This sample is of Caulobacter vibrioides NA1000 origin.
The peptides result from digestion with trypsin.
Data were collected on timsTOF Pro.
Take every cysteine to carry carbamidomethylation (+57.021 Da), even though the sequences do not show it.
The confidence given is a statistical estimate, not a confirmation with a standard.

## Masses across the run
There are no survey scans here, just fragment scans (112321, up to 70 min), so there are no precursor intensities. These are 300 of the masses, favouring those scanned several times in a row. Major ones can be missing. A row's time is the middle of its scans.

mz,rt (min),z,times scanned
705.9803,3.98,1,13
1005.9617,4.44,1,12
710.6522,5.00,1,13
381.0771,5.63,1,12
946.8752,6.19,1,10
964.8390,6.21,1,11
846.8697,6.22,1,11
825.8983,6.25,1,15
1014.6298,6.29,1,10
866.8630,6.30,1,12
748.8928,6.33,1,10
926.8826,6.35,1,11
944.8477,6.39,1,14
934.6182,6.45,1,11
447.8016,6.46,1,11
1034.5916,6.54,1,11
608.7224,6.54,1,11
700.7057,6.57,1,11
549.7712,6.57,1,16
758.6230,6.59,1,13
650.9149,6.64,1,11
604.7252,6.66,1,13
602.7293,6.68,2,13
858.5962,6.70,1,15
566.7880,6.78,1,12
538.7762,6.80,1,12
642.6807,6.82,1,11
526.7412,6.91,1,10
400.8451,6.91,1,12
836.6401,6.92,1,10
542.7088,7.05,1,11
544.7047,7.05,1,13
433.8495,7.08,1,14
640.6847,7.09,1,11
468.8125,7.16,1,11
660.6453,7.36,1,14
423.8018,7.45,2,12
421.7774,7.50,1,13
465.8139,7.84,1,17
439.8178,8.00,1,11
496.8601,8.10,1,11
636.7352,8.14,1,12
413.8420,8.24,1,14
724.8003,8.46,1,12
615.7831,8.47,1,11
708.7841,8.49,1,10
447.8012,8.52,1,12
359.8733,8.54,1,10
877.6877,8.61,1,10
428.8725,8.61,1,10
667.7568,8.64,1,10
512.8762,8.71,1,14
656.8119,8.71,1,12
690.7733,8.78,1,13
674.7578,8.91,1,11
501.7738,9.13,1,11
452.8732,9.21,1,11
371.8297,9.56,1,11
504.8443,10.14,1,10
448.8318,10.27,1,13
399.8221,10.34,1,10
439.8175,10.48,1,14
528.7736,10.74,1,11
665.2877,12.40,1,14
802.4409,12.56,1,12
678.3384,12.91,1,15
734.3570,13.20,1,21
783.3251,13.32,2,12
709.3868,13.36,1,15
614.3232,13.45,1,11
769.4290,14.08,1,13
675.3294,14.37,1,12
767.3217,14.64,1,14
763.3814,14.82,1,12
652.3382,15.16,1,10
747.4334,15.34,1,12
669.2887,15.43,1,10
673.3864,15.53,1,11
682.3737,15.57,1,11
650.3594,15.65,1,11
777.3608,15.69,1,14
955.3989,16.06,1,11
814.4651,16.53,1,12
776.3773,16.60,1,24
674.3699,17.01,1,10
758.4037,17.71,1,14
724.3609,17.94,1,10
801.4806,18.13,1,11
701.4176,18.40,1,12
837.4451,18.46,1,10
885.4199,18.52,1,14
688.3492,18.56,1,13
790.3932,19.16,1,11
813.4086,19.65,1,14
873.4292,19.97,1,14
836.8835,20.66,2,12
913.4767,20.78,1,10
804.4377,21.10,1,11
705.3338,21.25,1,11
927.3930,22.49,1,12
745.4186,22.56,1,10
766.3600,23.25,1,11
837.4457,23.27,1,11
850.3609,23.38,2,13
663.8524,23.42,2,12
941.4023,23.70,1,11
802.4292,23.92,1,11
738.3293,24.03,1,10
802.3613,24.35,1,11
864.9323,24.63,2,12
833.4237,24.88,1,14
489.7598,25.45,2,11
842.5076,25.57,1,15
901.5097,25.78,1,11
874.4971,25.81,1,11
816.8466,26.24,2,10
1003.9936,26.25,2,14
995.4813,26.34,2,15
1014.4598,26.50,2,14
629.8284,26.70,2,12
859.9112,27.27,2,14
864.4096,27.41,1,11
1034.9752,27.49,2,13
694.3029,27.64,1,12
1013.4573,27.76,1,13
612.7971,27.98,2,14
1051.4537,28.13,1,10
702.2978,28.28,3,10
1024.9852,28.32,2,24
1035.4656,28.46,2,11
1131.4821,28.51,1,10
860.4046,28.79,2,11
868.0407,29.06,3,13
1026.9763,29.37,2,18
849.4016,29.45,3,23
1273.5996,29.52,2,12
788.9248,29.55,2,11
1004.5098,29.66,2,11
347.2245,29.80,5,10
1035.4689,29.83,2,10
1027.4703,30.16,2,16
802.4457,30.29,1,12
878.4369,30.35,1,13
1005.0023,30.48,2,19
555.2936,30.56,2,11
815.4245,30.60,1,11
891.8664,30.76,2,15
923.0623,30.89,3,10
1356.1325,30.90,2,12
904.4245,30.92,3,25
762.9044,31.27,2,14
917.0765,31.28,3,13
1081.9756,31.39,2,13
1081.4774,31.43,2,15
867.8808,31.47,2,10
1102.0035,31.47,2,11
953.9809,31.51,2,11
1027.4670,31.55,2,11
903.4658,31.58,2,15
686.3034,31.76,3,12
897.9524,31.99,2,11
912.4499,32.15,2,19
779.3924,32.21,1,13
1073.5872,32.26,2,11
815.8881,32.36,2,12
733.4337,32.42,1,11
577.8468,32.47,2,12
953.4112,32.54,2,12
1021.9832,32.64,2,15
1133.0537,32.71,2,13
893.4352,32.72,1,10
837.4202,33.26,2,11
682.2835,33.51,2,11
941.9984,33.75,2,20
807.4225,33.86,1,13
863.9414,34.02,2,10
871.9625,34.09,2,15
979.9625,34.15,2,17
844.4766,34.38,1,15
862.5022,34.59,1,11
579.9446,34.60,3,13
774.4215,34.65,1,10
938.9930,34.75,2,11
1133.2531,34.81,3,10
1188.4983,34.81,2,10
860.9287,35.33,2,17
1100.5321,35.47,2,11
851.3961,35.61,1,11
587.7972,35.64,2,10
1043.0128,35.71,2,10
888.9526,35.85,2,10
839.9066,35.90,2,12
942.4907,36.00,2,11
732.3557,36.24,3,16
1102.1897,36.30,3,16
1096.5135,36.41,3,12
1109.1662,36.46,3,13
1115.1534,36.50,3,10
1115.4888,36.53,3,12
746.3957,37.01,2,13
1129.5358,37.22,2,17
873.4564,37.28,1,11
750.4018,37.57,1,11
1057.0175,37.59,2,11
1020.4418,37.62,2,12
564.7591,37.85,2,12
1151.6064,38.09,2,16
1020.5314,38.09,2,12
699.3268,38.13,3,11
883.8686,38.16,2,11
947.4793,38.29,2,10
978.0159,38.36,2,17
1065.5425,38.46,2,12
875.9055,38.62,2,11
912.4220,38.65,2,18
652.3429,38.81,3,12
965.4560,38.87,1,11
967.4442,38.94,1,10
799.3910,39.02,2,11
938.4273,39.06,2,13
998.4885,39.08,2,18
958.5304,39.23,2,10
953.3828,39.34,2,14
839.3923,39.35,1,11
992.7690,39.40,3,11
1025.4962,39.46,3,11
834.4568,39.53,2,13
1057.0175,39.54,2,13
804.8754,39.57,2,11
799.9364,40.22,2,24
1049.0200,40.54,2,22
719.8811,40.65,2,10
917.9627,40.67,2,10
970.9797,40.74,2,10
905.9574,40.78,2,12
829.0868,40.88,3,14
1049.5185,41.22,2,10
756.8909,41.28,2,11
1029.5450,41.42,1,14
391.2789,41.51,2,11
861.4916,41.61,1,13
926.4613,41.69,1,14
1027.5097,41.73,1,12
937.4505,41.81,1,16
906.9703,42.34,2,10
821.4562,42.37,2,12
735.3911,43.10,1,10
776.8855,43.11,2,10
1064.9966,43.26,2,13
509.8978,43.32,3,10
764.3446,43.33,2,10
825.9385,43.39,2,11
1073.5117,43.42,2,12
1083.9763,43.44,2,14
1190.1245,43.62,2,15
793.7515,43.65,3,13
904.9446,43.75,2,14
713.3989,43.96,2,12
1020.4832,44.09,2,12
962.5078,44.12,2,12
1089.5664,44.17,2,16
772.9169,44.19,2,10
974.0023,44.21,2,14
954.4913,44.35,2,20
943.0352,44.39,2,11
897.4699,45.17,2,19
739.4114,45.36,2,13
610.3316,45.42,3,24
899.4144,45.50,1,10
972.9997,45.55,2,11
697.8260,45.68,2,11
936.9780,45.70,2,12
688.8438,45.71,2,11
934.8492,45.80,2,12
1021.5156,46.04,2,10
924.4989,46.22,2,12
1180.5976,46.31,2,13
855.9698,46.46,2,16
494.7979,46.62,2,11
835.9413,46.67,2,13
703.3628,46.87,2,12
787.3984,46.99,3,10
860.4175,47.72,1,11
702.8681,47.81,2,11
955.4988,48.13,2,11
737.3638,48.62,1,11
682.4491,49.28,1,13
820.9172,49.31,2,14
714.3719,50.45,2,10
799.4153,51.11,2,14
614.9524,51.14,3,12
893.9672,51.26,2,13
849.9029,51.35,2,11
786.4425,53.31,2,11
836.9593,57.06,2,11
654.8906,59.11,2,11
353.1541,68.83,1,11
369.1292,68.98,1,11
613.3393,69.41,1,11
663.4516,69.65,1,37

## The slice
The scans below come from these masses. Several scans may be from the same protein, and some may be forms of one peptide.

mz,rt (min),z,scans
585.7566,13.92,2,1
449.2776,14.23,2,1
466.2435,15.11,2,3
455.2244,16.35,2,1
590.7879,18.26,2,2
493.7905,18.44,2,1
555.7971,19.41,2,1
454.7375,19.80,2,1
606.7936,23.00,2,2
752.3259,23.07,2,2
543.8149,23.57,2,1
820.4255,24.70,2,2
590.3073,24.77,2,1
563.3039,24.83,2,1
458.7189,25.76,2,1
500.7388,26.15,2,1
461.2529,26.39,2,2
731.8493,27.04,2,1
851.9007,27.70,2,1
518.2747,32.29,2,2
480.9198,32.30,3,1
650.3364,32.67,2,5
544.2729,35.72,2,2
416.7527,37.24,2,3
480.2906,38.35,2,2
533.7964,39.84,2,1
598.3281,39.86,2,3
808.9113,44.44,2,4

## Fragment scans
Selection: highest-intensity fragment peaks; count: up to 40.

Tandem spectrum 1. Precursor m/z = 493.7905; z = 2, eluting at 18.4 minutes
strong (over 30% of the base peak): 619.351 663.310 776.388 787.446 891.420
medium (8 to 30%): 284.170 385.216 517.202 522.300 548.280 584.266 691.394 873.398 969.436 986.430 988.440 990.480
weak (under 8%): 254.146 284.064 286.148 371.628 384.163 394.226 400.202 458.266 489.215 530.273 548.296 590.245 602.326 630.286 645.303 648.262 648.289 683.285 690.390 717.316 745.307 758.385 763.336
Peak assignments: 394.23 y7++ | 458.27 y8++ | 522.30 y4 | 602.33 y5-NH3 | 619.35 y5 | 690.39 y6 | 787.45 y7
Proposed peptides:
1. AKPAPYLAR	high
From: Conserved hypothetical cytosolic protein (CCNA_01045, A0A0H3C5C5)

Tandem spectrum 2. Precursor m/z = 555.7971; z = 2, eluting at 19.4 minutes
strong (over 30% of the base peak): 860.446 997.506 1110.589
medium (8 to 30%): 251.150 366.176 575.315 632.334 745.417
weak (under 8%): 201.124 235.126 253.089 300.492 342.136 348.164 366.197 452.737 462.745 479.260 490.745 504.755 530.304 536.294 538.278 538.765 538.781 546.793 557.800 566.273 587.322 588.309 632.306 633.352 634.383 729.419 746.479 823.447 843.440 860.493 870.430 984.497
Peak assignments: 201.12 internal TV | 251.15 b2 | 348.16 b3-H2O | 366.18 b3 | 479.26 b4 | 490.75 y9-NH3++ | 546.79 parent-H2O++ | 575.32 y5 | 632.33 y6 | 745.42 y7 | 860.45 y8 | 997.51 y9 | 1110.59 parent
Proposed peptides:
1. LHDIGATVER	high
From: Orotidine 5'-phosphate decarboxylase (pyrF, B8GXJ5)

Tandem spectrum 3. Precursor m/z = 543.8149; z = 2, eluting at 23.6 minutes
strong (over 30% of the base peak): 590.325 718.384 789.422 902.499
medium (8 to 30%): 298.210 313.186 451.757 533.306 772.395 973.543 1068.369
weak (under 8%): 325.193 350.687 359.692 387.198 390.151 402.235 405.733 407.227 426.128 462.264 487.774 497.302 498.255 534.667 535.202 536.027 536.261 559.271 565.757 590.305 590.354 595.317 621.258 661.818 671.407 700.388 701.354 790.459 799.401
Peak assignments: 298.21 b3 | 313.19 internal IAQ | 350.69 y7-H2O++ | 359.69 y7++ | 451.76 y9++ | 462.26 y4 | 497.30 b5 | 533.31 y5 | 590.33 y6 | 701.35 y7-NH3 | 718.38 y7 | 772.40 y8-NH3 | 789.42 y8 | 902.50 y9 | 973.54 y10
Proposed peptides:
1. IAIAQGATSVR	high
From: Pyridoxal phosphate homeostasis protein (CCNA_03861, A0A0H3CCP0)

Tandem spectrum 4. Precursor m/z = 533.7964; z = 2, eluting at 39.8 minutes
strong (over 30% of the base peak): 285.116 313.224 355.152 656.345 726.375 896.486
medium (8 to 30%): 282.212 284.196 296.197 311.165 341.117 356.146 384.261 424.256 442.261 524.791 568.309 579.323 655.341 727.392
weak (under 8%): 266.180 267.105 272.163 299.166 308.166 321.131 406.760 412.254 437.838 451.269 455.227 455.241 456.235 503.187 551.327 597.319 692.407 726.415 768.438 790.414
Peak assignments: 267.11 y2-H2O | 272.16 internal IAS | 284.20 internal LGI | 285.12 y2 | 384.26 a5 | 412.25 b5 | 451.27 b10-H2O++ | 455.23 y4 | 524.79 parent-H2O++ | 568.31 y5 | 655.34 y6 | 726.38 y7 | 896.49 y9
Proposed peptides:
1. GLGIASIVAHE	high
From: Protein NO VEIN C-terminal domain-containing protein (CCNA_01081, A0A0H3C6F8)

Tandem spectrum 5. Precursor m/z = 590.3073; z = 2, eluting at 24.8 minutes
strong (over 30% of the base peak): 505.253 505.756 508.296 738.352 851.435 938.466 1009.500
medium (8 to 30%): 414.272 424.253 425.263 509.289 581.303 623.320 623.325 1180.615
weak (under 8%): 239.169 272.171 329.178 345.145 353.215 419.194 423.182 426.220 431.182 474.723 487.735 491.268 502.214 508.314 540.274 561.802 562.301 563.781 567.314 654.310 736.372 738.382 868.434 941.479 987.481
Peak assignments: 329.18 b4 | 424.25 b5-H2O | 426.22 y7++ | 491.27 y4-NH3 | 505.25 y9++ | 505.76 y9++ M+1 | 508.30 y4 | 561.80 y10++ | 562.30 y10++ M+1 | 581.30 parent-H2O++ | 623.33 y5 | 654.31 b7-H2O | 738.35 y6 | 851.44 y7 | 868.43 b9 | 938.47 y8 | 987.48 b10-H2O | 1009.50 y9
Proposed peptides:
1. GLASLDDPVHR	high
From: Beta-lactamase family protein (CCNA_03294, A0A0H3CB89)

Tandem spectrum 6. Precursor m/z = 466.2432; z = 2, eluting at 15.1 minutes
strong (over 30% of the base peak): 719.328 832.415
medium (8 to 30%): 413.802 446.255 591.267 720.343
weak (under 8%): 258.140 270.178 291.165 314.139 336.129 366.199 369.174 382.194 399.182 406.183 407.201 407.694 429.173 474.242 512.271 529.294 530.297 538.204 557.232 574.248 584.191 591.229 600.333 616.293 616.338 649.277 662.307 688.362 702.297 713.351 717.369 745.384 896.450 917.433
Peak assignments: 270.18 b3 | 291.17 y3 | 574.25 y6-NH3 | 591.27 y6 | 662.31 y7 | 702.30 y8-NH3 | 719.33 y8 | 832.42 y9
Proposed peptides:
1. VLGANADGSK	high
From: Catalase-peroxidase (katG, O31066)

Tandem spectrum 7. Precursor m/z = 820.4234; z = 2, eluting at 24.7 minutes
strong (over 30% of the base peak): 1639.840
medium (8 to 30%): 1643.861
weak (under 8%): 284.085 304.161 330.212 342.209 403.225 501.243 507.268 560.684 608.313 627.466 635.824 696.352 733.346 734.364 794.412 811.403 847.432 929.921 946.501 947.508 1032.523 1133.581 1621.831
Peak assignments: 304.16 y2 | 403.23 y3 | 507.27 b5 | 608.31 b6 | 635.82 y12++ | 733.35 y7 | 794.41 b8 | 811.40 parent-H2O++ | 946.50 b10-H2O | 947.51 b10-NH3 | 1032.52 y10 | 1133.58 y11 | 1639.84 parent
Proposed peptides:
1. GQLAHTSVLGSADVER	fairly high
From: Beta-lactamase family protein (CCNA_03294, A0A0H3CB89)

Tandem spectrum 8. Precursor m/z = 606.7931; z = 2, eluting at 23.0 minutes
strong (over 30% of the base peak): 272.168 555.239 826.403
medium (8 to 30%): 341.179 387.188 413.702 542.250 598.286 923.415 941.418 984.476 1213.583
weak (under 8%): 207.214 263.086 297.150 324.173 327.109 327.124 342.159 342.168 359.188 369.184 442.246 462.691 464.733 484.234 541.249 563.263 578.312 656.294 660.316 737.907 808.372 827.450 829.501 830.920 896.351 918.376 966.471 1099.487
Peak assignments: 272.17 y2 | 369.18 b4-H2O | 387.19 b4 | 413.70 y7++ | 484.23 b5 | 541.25 y10-H2O++ | 555.24 internal PNDLD | 598.29 b6 | 808.37 b8-H2O | 826.40 b8 | 923.42 b9-H2O | 941.42 b9 | 966.47 y9-H2O | 984.48 y9 | 1099.49 y10
Proposed peptides:
1. LDGTPNDLDPR	high
From: Glutamine synthetase (glnA3, A0A0H3CCN7)

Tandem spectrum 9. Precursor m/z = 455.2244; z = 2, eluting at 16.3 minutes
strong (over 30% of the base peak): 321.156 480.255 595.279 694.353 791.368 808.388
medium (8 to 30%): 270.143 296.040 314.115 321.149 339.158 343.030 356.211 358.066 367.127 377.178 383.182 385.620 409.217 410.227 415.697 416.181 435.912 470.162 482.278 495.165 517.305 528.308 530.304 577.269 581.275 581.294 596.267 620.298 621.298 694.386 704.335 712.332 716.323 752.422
Peak assignments: 321.16 y2-NH3 | 409.22 y3 | 480.26 y4 | 577.27 y5-H2O | 595.28 y5 | 694.35 y6 | 791.37 y7-NH3 | 808.39 y7
Proposed peptides:
1. TNVDAAYR	high
From: Beta-lactamase family protein (CCNA_03294, A0A0H3CB89)

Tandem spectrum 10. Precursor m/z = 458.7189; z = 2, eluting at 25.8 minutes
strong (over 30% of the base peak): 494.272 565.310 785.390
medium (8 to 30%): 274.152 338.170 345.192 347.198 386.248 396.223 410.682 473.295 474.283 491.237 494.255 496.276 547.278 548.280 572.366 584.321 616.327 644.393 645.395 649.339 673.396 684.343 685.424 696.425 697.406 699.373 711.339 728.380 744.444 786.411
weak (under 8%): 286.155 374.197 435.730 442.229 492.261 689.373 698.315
Peak assignments: 274.15 y5-H2O++ | 347.20 y3 | 494.27 y4 | 548.28 y5-NH3 | 565.31 y5 | 711.34 y6-NH3 | 728.38 y6 | 785.39 y7
Proposed peptides:
1. MGYAFTAR	high
From: Orotidine 5'-phosphate decarboxylase (pyrF, B8GXJ5)

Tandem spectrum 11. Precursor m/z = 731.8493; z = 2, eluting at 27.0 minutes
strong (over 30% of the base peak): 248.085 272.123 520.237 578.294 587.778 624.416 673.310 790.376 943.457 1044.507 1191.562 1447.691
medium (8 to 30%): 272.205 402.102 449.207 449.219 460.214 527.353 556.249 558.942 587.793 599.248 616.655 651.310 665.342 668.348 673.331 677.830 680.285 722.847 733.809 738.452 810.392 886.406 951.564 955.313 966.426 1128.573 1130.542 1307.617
Peak assignments: 248.09 y2 | 272.12 b3 | 520.24 b5 | 587.78 y11-NH3++ | 665.34 b13++ | 673.31 y7 | 722.85 parent-H2O++ | 790.38 b7 | 943.46 y9 | 1044.51 y10 | 1128.57 b11 | 1191.56 y11
Proposed peptides:
1. DGVFTNRPGALSND	high
From: Catalase-peroxidase (katG, O31066)

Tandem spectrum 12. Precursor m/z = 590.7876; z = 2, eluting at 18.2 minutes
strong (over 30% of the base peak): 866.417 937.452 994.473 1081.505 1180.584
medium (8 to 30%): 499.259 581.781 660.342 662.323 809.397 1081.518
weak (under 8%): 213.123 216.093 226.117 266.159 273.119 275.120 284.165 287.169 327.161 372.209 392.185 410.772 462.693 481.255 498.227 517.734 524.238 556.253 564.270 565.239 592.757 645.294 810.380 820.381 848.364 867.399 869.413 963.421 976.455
Peak assignments: 226.12 b3-H2O | 266.16 y2-H2O | 273.12 internal SGAG | 481.26 y4-H2O | 499.26 y4 | 517.73 b10++ | 581.78 parent-H2O++ | 645.29 y5-NH3 | 662.32 y5 | 809.40 y6 | 866.42 y7 | 937.45 y8 | 976.46 y9-H2O | 994.47 y9 | 1081.51 y10
Proposed peptides:
1. VSGAGFYNTHK	high
From: site-specific DNA-methyltransferase (adenine-specific) (CCNA_00656, A0A0H3C6A9)

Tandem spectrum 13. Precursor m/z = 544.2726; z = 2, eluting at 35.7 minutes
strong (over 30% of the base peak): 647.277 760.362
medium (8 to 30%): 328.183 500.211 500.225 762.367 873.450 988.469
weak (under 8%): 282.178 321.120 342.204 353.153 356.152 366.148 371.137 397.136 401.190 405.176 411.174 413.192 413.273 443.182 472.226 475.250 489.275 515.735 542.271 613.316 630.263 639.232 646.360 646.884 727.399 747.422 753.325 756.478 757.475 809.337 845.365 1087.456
Peak assignments: 328.18 b3 | 342.20 internal DLI | 353.15 internal GSHA | 356.15 y3 | 443.18 y4 | 500.21 y5 | 647.28 y6 | 760.36 y7 | 873.45 y8 | 988.47 y9
Proposed peptides:
1. VDLIFGSHAE	high
From: Catalase-peroxidase (katG, O31066)

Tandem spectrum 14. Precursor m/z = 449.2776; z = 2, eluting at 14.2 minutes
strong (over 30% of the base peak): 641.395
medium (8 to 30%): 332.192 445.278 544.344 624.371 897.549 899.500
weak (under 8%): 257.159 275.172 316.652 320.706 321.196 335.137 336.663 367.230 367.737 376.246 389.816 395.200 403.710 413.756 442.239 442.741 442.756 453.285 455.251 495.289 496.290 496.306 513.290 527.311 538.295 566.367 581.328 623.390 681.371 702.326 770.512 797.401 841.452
Peak assignments: 257.16 b3 | 275.17 y2 | 321.20 y6++ | 332.19 y3 | 367.23 internal PVLG | 413.76 y8++ | 445.28 y4 | 453.29 b5 | 495.29 internal PVLGQ | 527.31 y5-NH3 | 544.34 y5 | 566.37 b6 | 623.39 b7 | 624.37 y6-NH3 | 641.40 y6 | 897.55 parent
Proposed peptides:
1. AGKPVLGQK	high
From: site-specific DNA-methyltransferase (adenine-specific) (CCNA_00656, A0A0H3C6A9)

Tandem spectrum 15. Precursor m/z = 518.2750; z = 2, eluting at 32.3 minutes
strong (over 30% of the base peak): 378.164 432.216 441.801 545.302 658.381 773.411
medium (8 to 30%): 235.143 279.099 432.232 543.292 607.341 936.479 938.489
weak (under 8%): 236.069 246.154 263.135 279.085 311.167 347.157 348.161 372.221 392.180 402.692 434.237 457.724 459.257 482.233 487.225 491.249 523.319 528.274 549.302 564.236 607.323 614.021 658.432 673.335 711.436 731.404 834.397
Peak assignments: 235.14 a2 | 246.15 y2 | 263.14 b2 | 378.16 b3 | 392.18 internal YDL | 432.22 y4 | 491.25 b4 | 528.27 y5-NH3 | 545.30 y5 | 658.38 y6 | 773.41 y7 | 936.48 y8
Proposed peptides:
1. VYDLLGEAR	high
From: Protein NO VEIN C-terminal domain-containing protein (CCNA_01081, A0A0H3C6F8)

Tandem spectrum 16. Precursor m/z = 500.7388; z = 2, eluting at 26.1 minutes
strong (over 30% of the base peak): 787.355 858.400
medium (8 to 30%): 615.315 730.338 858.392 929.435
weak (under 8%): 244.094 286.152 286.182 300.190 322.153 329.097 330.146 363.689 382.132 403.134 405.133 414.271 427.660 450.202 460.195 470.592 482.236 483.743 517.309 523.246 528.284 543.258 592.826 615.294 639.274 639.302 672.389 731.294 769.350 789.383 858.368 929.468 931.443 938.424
Peak assignments: 244.09 internal AGD | 528.28 y4 | 615.32 y5 | 730.34 y6 | 769.35 y7-H2O | 787.36 y7 | 858.40 y8 | 929.44 y9
Proposed peptides:
1. AAAGDSFSFK	high
From: Conserved hypothetical cytosolic protein (CCNA_01045, A0A0H3C5C5)

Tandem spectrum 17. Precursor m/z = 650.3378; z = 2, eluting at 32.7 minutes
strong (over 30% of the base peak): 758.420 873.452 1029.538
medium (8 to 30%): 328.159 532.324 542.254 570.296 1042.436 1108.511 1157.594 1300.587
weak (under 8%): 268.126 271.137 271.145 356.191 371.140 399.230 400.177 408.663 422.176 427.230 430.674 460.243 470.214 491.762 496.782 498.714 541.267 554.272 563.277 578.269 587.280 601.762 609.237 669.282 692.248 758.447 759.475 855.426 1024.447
Peak assignments: 271.14 b3 | 328.16 b4 | 356.19 internal AQGV | 427.23 b5 | 532.32 y4 | 542.25 b6 | 570.30 y10-H2O++ | 758.42 y6 | 855.43 y7-H2O | 873.45 y7 | 1029.54 y9 | 1157.59 y10
Proposed peptides:
1. AAQGVDPEPFLR	high
From: site-specific DNA-methyltransferase (adenine-specific) (CCNA_00656, A0A0H3C6A9)

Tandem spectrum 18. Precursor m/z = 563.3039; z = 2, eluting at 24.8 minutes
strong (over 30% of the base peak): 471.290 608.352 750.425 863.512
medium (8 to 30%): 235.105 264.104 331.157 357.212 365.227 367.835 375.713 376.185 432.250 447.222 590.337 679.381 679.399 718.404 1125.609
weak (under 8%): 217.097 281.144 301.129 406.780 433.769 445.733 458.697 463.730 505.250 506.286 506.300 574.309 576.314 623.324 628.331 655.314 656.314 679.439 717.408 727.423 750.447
Peak assignments: 235.11 a2 | 357.21 y3-NH3 | 375.71 y7++ | 376.19 b3 | 432.25 y8++ | 447.22 b4 | 471.29 y4 | 608.35 y5 | 655.31 b6 | 679.38 y6 | 750.43 y7 | 863.51 y8
Proposed peptides:
1. DFLAAHPQVK	high
From: Glutamine synthetase (glnA3, A0A0H3CCN7)

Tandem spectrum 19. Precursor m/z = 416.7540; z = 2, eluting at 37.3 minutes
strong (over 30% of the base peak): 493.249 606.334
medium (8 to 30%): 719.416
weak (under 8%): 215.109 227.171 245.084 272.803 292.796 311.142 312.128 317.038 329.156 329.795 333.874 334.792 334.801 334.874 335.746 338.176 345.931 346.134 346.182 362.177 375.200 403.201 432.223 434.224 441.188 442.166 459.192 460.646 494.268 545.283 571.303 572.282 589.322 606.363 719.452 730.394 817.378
Peak assignments: 227.17 b2 | 329.16 y3-NH3 | 346.18 y3 | 375.20 internal LFN | 432.22 internal LFNG | 493.25 y4 | 606.33 y5 | 719.42 y6
Proposed peptides:
1. LLLFNGR	high
From: Ribosomal RNA small subunit methyltransferase E (CCNA_03528, A0A0H3CF65)

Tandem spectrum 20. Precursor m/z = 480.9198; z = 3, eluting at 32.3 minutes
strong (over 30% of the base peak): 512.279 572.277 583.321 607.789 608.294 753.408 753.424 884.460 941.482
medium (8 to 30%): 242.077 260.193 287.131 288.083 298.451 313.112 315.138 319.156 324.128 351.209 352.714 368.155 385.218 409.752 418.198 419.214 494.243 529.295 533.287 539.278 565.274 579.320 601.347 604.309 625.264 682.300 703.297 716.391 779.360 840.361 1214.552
Peak assignments: 260.19 y2 | 324.13 internal AHD | 512.28 y4 | 539.28 b6-H2O | 572.28 y11++ | 583.32 y5 | 607.79 y12++ | 608.29 y12++ M+1 | 753.42 y7 | 884.46 y8 | 941.48 y9
Proposed peptides:
1. LLASDGMGLAHDLK	high
From: Orotidine 5'-phosphate decarboxylase (pyrF, B8GXJ5)

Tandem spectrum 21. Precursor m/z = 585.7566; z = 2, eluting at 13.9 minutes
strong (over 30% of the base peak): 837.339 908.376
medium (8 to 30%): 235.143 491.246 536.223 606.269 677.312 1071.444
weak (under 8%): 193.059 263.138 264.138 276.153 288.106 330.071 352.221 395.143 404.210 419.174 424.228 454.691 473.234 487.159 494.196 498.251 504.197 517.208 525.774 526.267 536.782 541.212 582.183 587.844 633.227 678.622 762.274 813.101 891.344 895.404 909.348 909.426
Peak assignments: 235.14 a2 | 263.14 b2 | 276.15 y2 | 404.21 y3 | 419.17 y7++ | 454.69 y8++ | 473.23 y4-H2O | 491.25 y4 | 536.22 y9++ | 606.27 y5 | 677.31 y6 | 837.34 y7 | 891.34 y8-NH3 | 908.38 y8 | 1071.44 y9
Proposed peptides:
1. VYACADSQEK	high
From: Catalase-peroxidase (katG, O31066)

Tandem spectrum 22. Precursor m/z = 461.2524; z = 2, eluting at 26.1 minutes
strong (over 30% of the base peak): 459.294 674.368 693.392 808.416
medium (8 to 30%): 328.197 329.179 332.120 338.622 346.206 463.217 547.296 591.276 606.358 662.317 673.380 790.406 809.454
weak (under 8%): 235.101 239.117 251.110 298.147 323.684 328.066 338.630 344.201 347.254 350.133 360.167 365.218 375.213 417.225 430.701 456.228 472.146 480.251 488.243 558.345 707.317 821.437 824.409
Peak assignments: 328.20 y3-H2O | 329.18 y3-NH3 | 332.12 internal DSF-H2O | 346.21 y3 | 350.13 internal DSF | 459.29 y4 | 463.22 b4 | 606.36 y5 | 693.39 y6 | 790.41 y7-H2O | 808.42 y7
Proposed peptides:
1. IDSFIQAK	high
From: Beta-lactamase family protein (CCNA_03294, A0A0H3CB89)

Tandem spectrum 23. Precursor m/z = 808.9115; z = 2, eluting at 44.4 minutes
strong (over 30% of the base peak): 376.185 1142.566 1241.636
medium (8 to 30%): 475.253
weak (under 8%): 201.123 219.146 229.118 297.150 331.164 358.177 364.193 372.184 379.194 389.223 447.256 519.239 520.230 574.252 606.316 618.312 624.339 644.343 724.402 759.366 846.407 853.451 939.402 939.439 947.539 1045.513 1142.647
Peak assignments: 201.12 internal VE-CO | 219.15 a2 | 229.12 internal VE | 358.18 b3-H2O | 376.19 b3 | 475.25 b4 | 1142.57 y10 | 1241.64 y11
Proposed peptides:
1. FVEVFFTSMTGVPR	low
From: Glutamine synthetase (glnA3, A0A0H3CCN7), if the peptide is right

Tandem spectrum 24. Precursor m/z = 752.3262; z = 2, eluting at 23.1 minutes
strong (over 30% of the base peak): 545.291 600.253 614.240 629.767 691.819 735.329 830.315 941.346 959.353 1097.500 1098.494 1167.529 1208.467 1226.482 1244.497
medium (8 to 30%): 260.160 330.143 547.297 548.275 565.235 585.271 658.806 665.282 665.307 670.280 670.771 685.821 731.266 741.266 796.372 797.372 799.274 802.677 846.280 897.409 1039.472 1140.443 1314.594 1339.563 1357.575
Peak assignments: 260.16 y2 | 545.29 y5 | 600.25 b7 | 830.32 b9 | 941.35 b10-H2O | 959.35 b10 | 1226.48 b13-H2O | 1244.50 b13 | 1339.56 b14-H2O | 1357.58 b14
Proposed peptides:
1. IDAAGGDDDEPTSIQ	fairly high
From: Lon endopeptidase-related protein (CCNA_00108, A0A0H3C586)

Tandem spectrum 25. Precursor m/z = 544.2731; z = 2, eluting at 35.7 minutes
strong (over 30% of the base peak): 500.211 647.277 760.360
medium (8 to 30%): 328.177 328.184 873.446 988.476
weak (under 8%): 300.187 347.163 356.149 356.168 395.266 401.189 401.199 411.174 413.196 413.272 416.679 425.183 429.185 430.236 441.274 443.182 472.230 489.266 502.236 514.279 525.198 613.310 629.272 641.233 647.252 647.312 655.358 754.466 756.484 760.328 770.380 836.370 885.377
The same precursor as scan 13 and at about the same time. Recurring here: scan 13's b3, y4, y5, y6, y7, y8 and y9.
Peak assignments: 300.19 a3 | 328.18 b3 | 413.27 a4 | 425.18 y4-H2O | 429.19 internal FGSH | 441.27 b4 | 443.18 y4 | 489.27 internal DLIF | 500.21 y5 | 629.27 y6-H2O | 647.28 y6 | 760.36 y7 | 873.45 y8 | 988.48 y9
Proposed peptides:
1. VDLIFGSHAE	high
From: Catalase-peroxidase (katG, O31066)

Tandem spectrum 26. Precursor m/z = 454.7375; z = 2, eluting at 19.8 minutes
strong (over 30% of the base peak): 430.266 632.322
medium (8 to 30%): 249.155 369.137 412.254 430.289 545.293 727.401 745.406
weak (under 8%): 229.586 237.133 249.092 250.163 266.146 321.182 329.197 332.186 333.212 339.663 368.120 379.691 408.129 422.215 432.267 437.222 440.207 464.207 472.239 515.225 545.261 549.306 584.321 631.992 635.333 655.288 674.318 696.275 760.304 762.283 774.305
Peak assignments: 249.16 a2 | 333.21 y3 | 412.25 y4-H2O | 430.27 y4 | 545.29 y5 | 632.32 y6 | 727.40 y7-H2O | 745.41 y7
Proposed peptides:
1. YLSDPSVK	high
From: Beta-lactamase family protein (CCNA_03294, A0A0H3CB89)

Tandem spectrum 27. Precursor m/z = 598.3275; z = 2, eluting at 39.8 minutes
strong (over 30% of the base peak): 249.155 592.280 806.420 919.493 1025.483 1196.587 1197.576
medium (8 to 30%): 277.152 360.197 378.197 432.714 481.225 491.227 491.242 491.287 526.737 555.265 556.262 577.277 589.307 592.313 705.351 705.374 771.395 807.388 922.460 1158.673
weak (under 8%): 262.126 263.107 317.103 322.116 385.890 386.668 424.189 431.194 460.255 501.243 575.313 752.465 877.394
Peak assignments: 249.16 a2 | 277.15 b2 | 460.26 y8++ | 491.24 y4 | 491.29 b4 | 592.28 y5 | 705.37 y6 | 806.42 y7 | 919.49 y8
Proposed peptides:
1. YLITLTGVCR	high
From: Lon endopeptidase-related protein (CCNA_00108, A0A0H3C586)

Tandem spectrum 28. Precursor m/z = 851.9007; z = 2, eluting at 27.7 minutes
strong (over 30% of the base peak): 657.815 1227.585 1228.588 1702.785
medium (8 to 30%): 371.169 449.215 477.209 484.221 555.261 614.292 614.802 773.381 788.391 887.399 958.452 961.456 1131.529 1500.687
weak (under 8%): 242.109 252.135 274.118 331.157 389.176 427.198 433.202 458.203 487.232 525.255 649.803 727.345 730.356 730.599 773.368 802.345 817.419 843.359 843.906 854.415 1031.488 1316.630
Peak assignments: 274.12 internal WS | 371.17 b3-H2O | 389.18 b3 | 427.20 y3 | 458.20 b4-H2O | 484.22 y4 | 555.26 y5 | 614.29 y12++ | 657.82 y13++ | 727.35 b7-H2O | 773.37 y7 | 887.40 y8 | 958.45 y9 | 1131.53 b11-NH3 | 1227.59 y12 | 1228.59 y12 M+1 | 1500.69 y14 | 1702.79 parent
Proposed peptides:
1. TTWSPTAANAFAGHDR	high
From: Catalase-peroxidase (katG, O31066)

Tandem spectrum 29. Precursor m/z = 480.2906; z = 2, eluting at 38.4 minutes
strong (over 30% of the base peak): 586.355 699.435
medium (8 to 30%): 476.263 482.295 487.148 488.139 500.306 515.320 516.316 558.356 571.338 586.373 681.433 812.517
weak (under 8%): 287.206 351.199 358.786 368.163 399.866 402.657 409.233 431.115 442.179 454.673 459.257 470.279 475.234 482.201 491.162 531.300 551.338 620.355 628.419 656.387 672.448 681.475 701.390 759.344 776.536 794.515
Peak assignments: 515.32 b5 | 586.36 b6 | 681.43 b7-H2O | 699.44 b7 | 794.52 b8-H2O | 812.52 b8
Proposed peptides:
1. KATLTALLE	fairly high
From: Lon endopeptidase-related protein (CCNA_00108, A0A0H3C586)

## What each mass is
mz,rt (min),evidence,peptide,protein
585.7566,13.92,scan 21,VYACADSQEK,katG
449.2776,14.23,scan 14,AGKPVLGQK,site-specific DNA-methyltransferase (adenine-specific) (A0A0H3C6A9)
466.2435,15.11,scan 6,VLGANADGSK,katG
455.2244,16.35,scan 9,TNVDAAYR,Beta-lactamase family protein (A0A0H3CB89)
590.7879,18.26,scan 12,VSGAGFYNTHK,site-specific DNA-methyltransferase (adenine-specific) (A0A0H3C6A9)
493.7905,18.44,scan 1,AKPAPYLAR,Conserved hypothetical cytosolic protein (A0A0H3C5C5)
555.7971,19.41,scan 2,LHDIGATVER,pyrF
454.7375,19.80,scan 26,YLSDPSVK,Beta-lactamase family protein (A0A0H3CB89)
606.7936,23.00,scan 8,LDGTPNDLDPR,glnA3
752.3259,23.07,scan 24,IDAAGGDDDEPTSIQ,Lon endopeptidase-related protein (A0A0H3C586)
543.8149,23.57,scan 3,IAIAQGATSVR,Pyridoxal phosphate homeostasis protein (A0A0H3CCP0)
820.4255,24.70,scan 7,GQLAHTSVLGSADVER,Beta-lactamase family protein (A0A0H3CB89)
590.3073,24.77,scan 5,GLASLDDPVHR,Beta-lactamase family protein (A0A0H3CB89)
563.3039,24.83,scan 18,DFLAAHPQVK,glnA3
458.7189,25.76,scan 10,MGYAFTAR,pyrF
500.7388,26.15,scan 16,AAAGDSFSFK,Conserved hypothetical cytosolic protein (A0A0H3C5C5)
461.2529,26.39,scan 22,IDSFIQAK,Beta-lactamase family protein (A0A0H3CB89)
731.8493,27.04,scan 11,DGVFTNRPGALSND,katG
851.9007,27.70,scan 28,TTWSPTAANAFAGHDR,katG
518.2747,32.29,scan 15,VYDLLGEAR,Protein NO VEIN C-terminal domain-containing protein (A0A0H3C6F8)
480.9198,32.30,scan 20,LLASDGMGLAHDLK,pyrF
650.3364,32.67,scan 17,AAQGVDPEPFLR,site-specific DNA-methyltransferase (adenine-specific) (A0A0H3C6A9)
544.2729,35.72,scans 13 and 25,VDLIFGSHAE,katG
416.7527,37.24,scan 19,LLLFNGR,Ribosomal RNA small subunit methyltransferase E (A0A0H3CF65)
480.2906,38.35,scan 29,KATLTALLE,Lon endopeptidase-related protein (A0A0H3C586)
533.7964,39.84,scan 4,GLGIASIVAHE,Protein NO VEIN C-terminal domain-containing protein (A0A0H3C6F8)
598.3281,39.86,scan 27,YLITLTGVCR,Lon endopeptidase-related protein (A0A0H3C586)
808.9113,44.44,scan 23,FVEVFFTSMTGVPR (uncertain),"glnA3, if the peptide is right"

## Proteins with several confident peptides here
- Scans 1 and 16: 2 peptides of Conserved hypothetical cytosolic protein (CCNA_01045, A0A0H3C5C5). These scans cover residues 39-48 and 63-71 of its 114 residues.
- Scans 2, 10 and 20: 3 peptides of Orotidine 5'-phosphate decarboxylase (pyrF, B8GXJ5). These scans cover residues 39-52, 64-73 and 126-133 of its 233 residues.
- Scans 4 and 15: 2 peptides of Protein NO VEIN C-terminal domain-containing protein (CCNA_01081, A0A0H3C6F8). These scans cover residues 156-166 and 242-250 of its 259 residues.
- Scans 5, 7, 9, 22 and 26: 5 peptides of Beta-lactamase family protein (CCNA_03294, A0A0H3CB89). These scans cover residues 17-24, 42-57, 88-98, 146-153 and 259-266 of its 408 residues.
- Scans 6, 11, 13, 21, 25 and 28: 5 peptides of Catalase-peroxidase (katG, O31066). These scans cover residues 620-643, 653-668, 680-689 and 696-705 of its 727 residues.
- Scans 8 and 18: 2 peptides of Glutamine synthetase (glnA3, A0A0H3CCN7). These scans cover residues 13-22 and 112-122 of its 460 residues. Scan 23 may belong here too.
- Scans 12, 14 and 17: 3 peptides of site-specific DNA-methyltransferase (adenine-specific) (CCNA_00656, A0A0H3C6A9). These scans cover residues 58-69, 71-81 and 512-520 of its 611 residues.
- Scans 24, 27 and 29: 3 peptides of Lon endopeptidase-related protein (CCNA_00108, A0A0H3C586). These scans cover residues 94-103 and 202-225 of its 225 residues.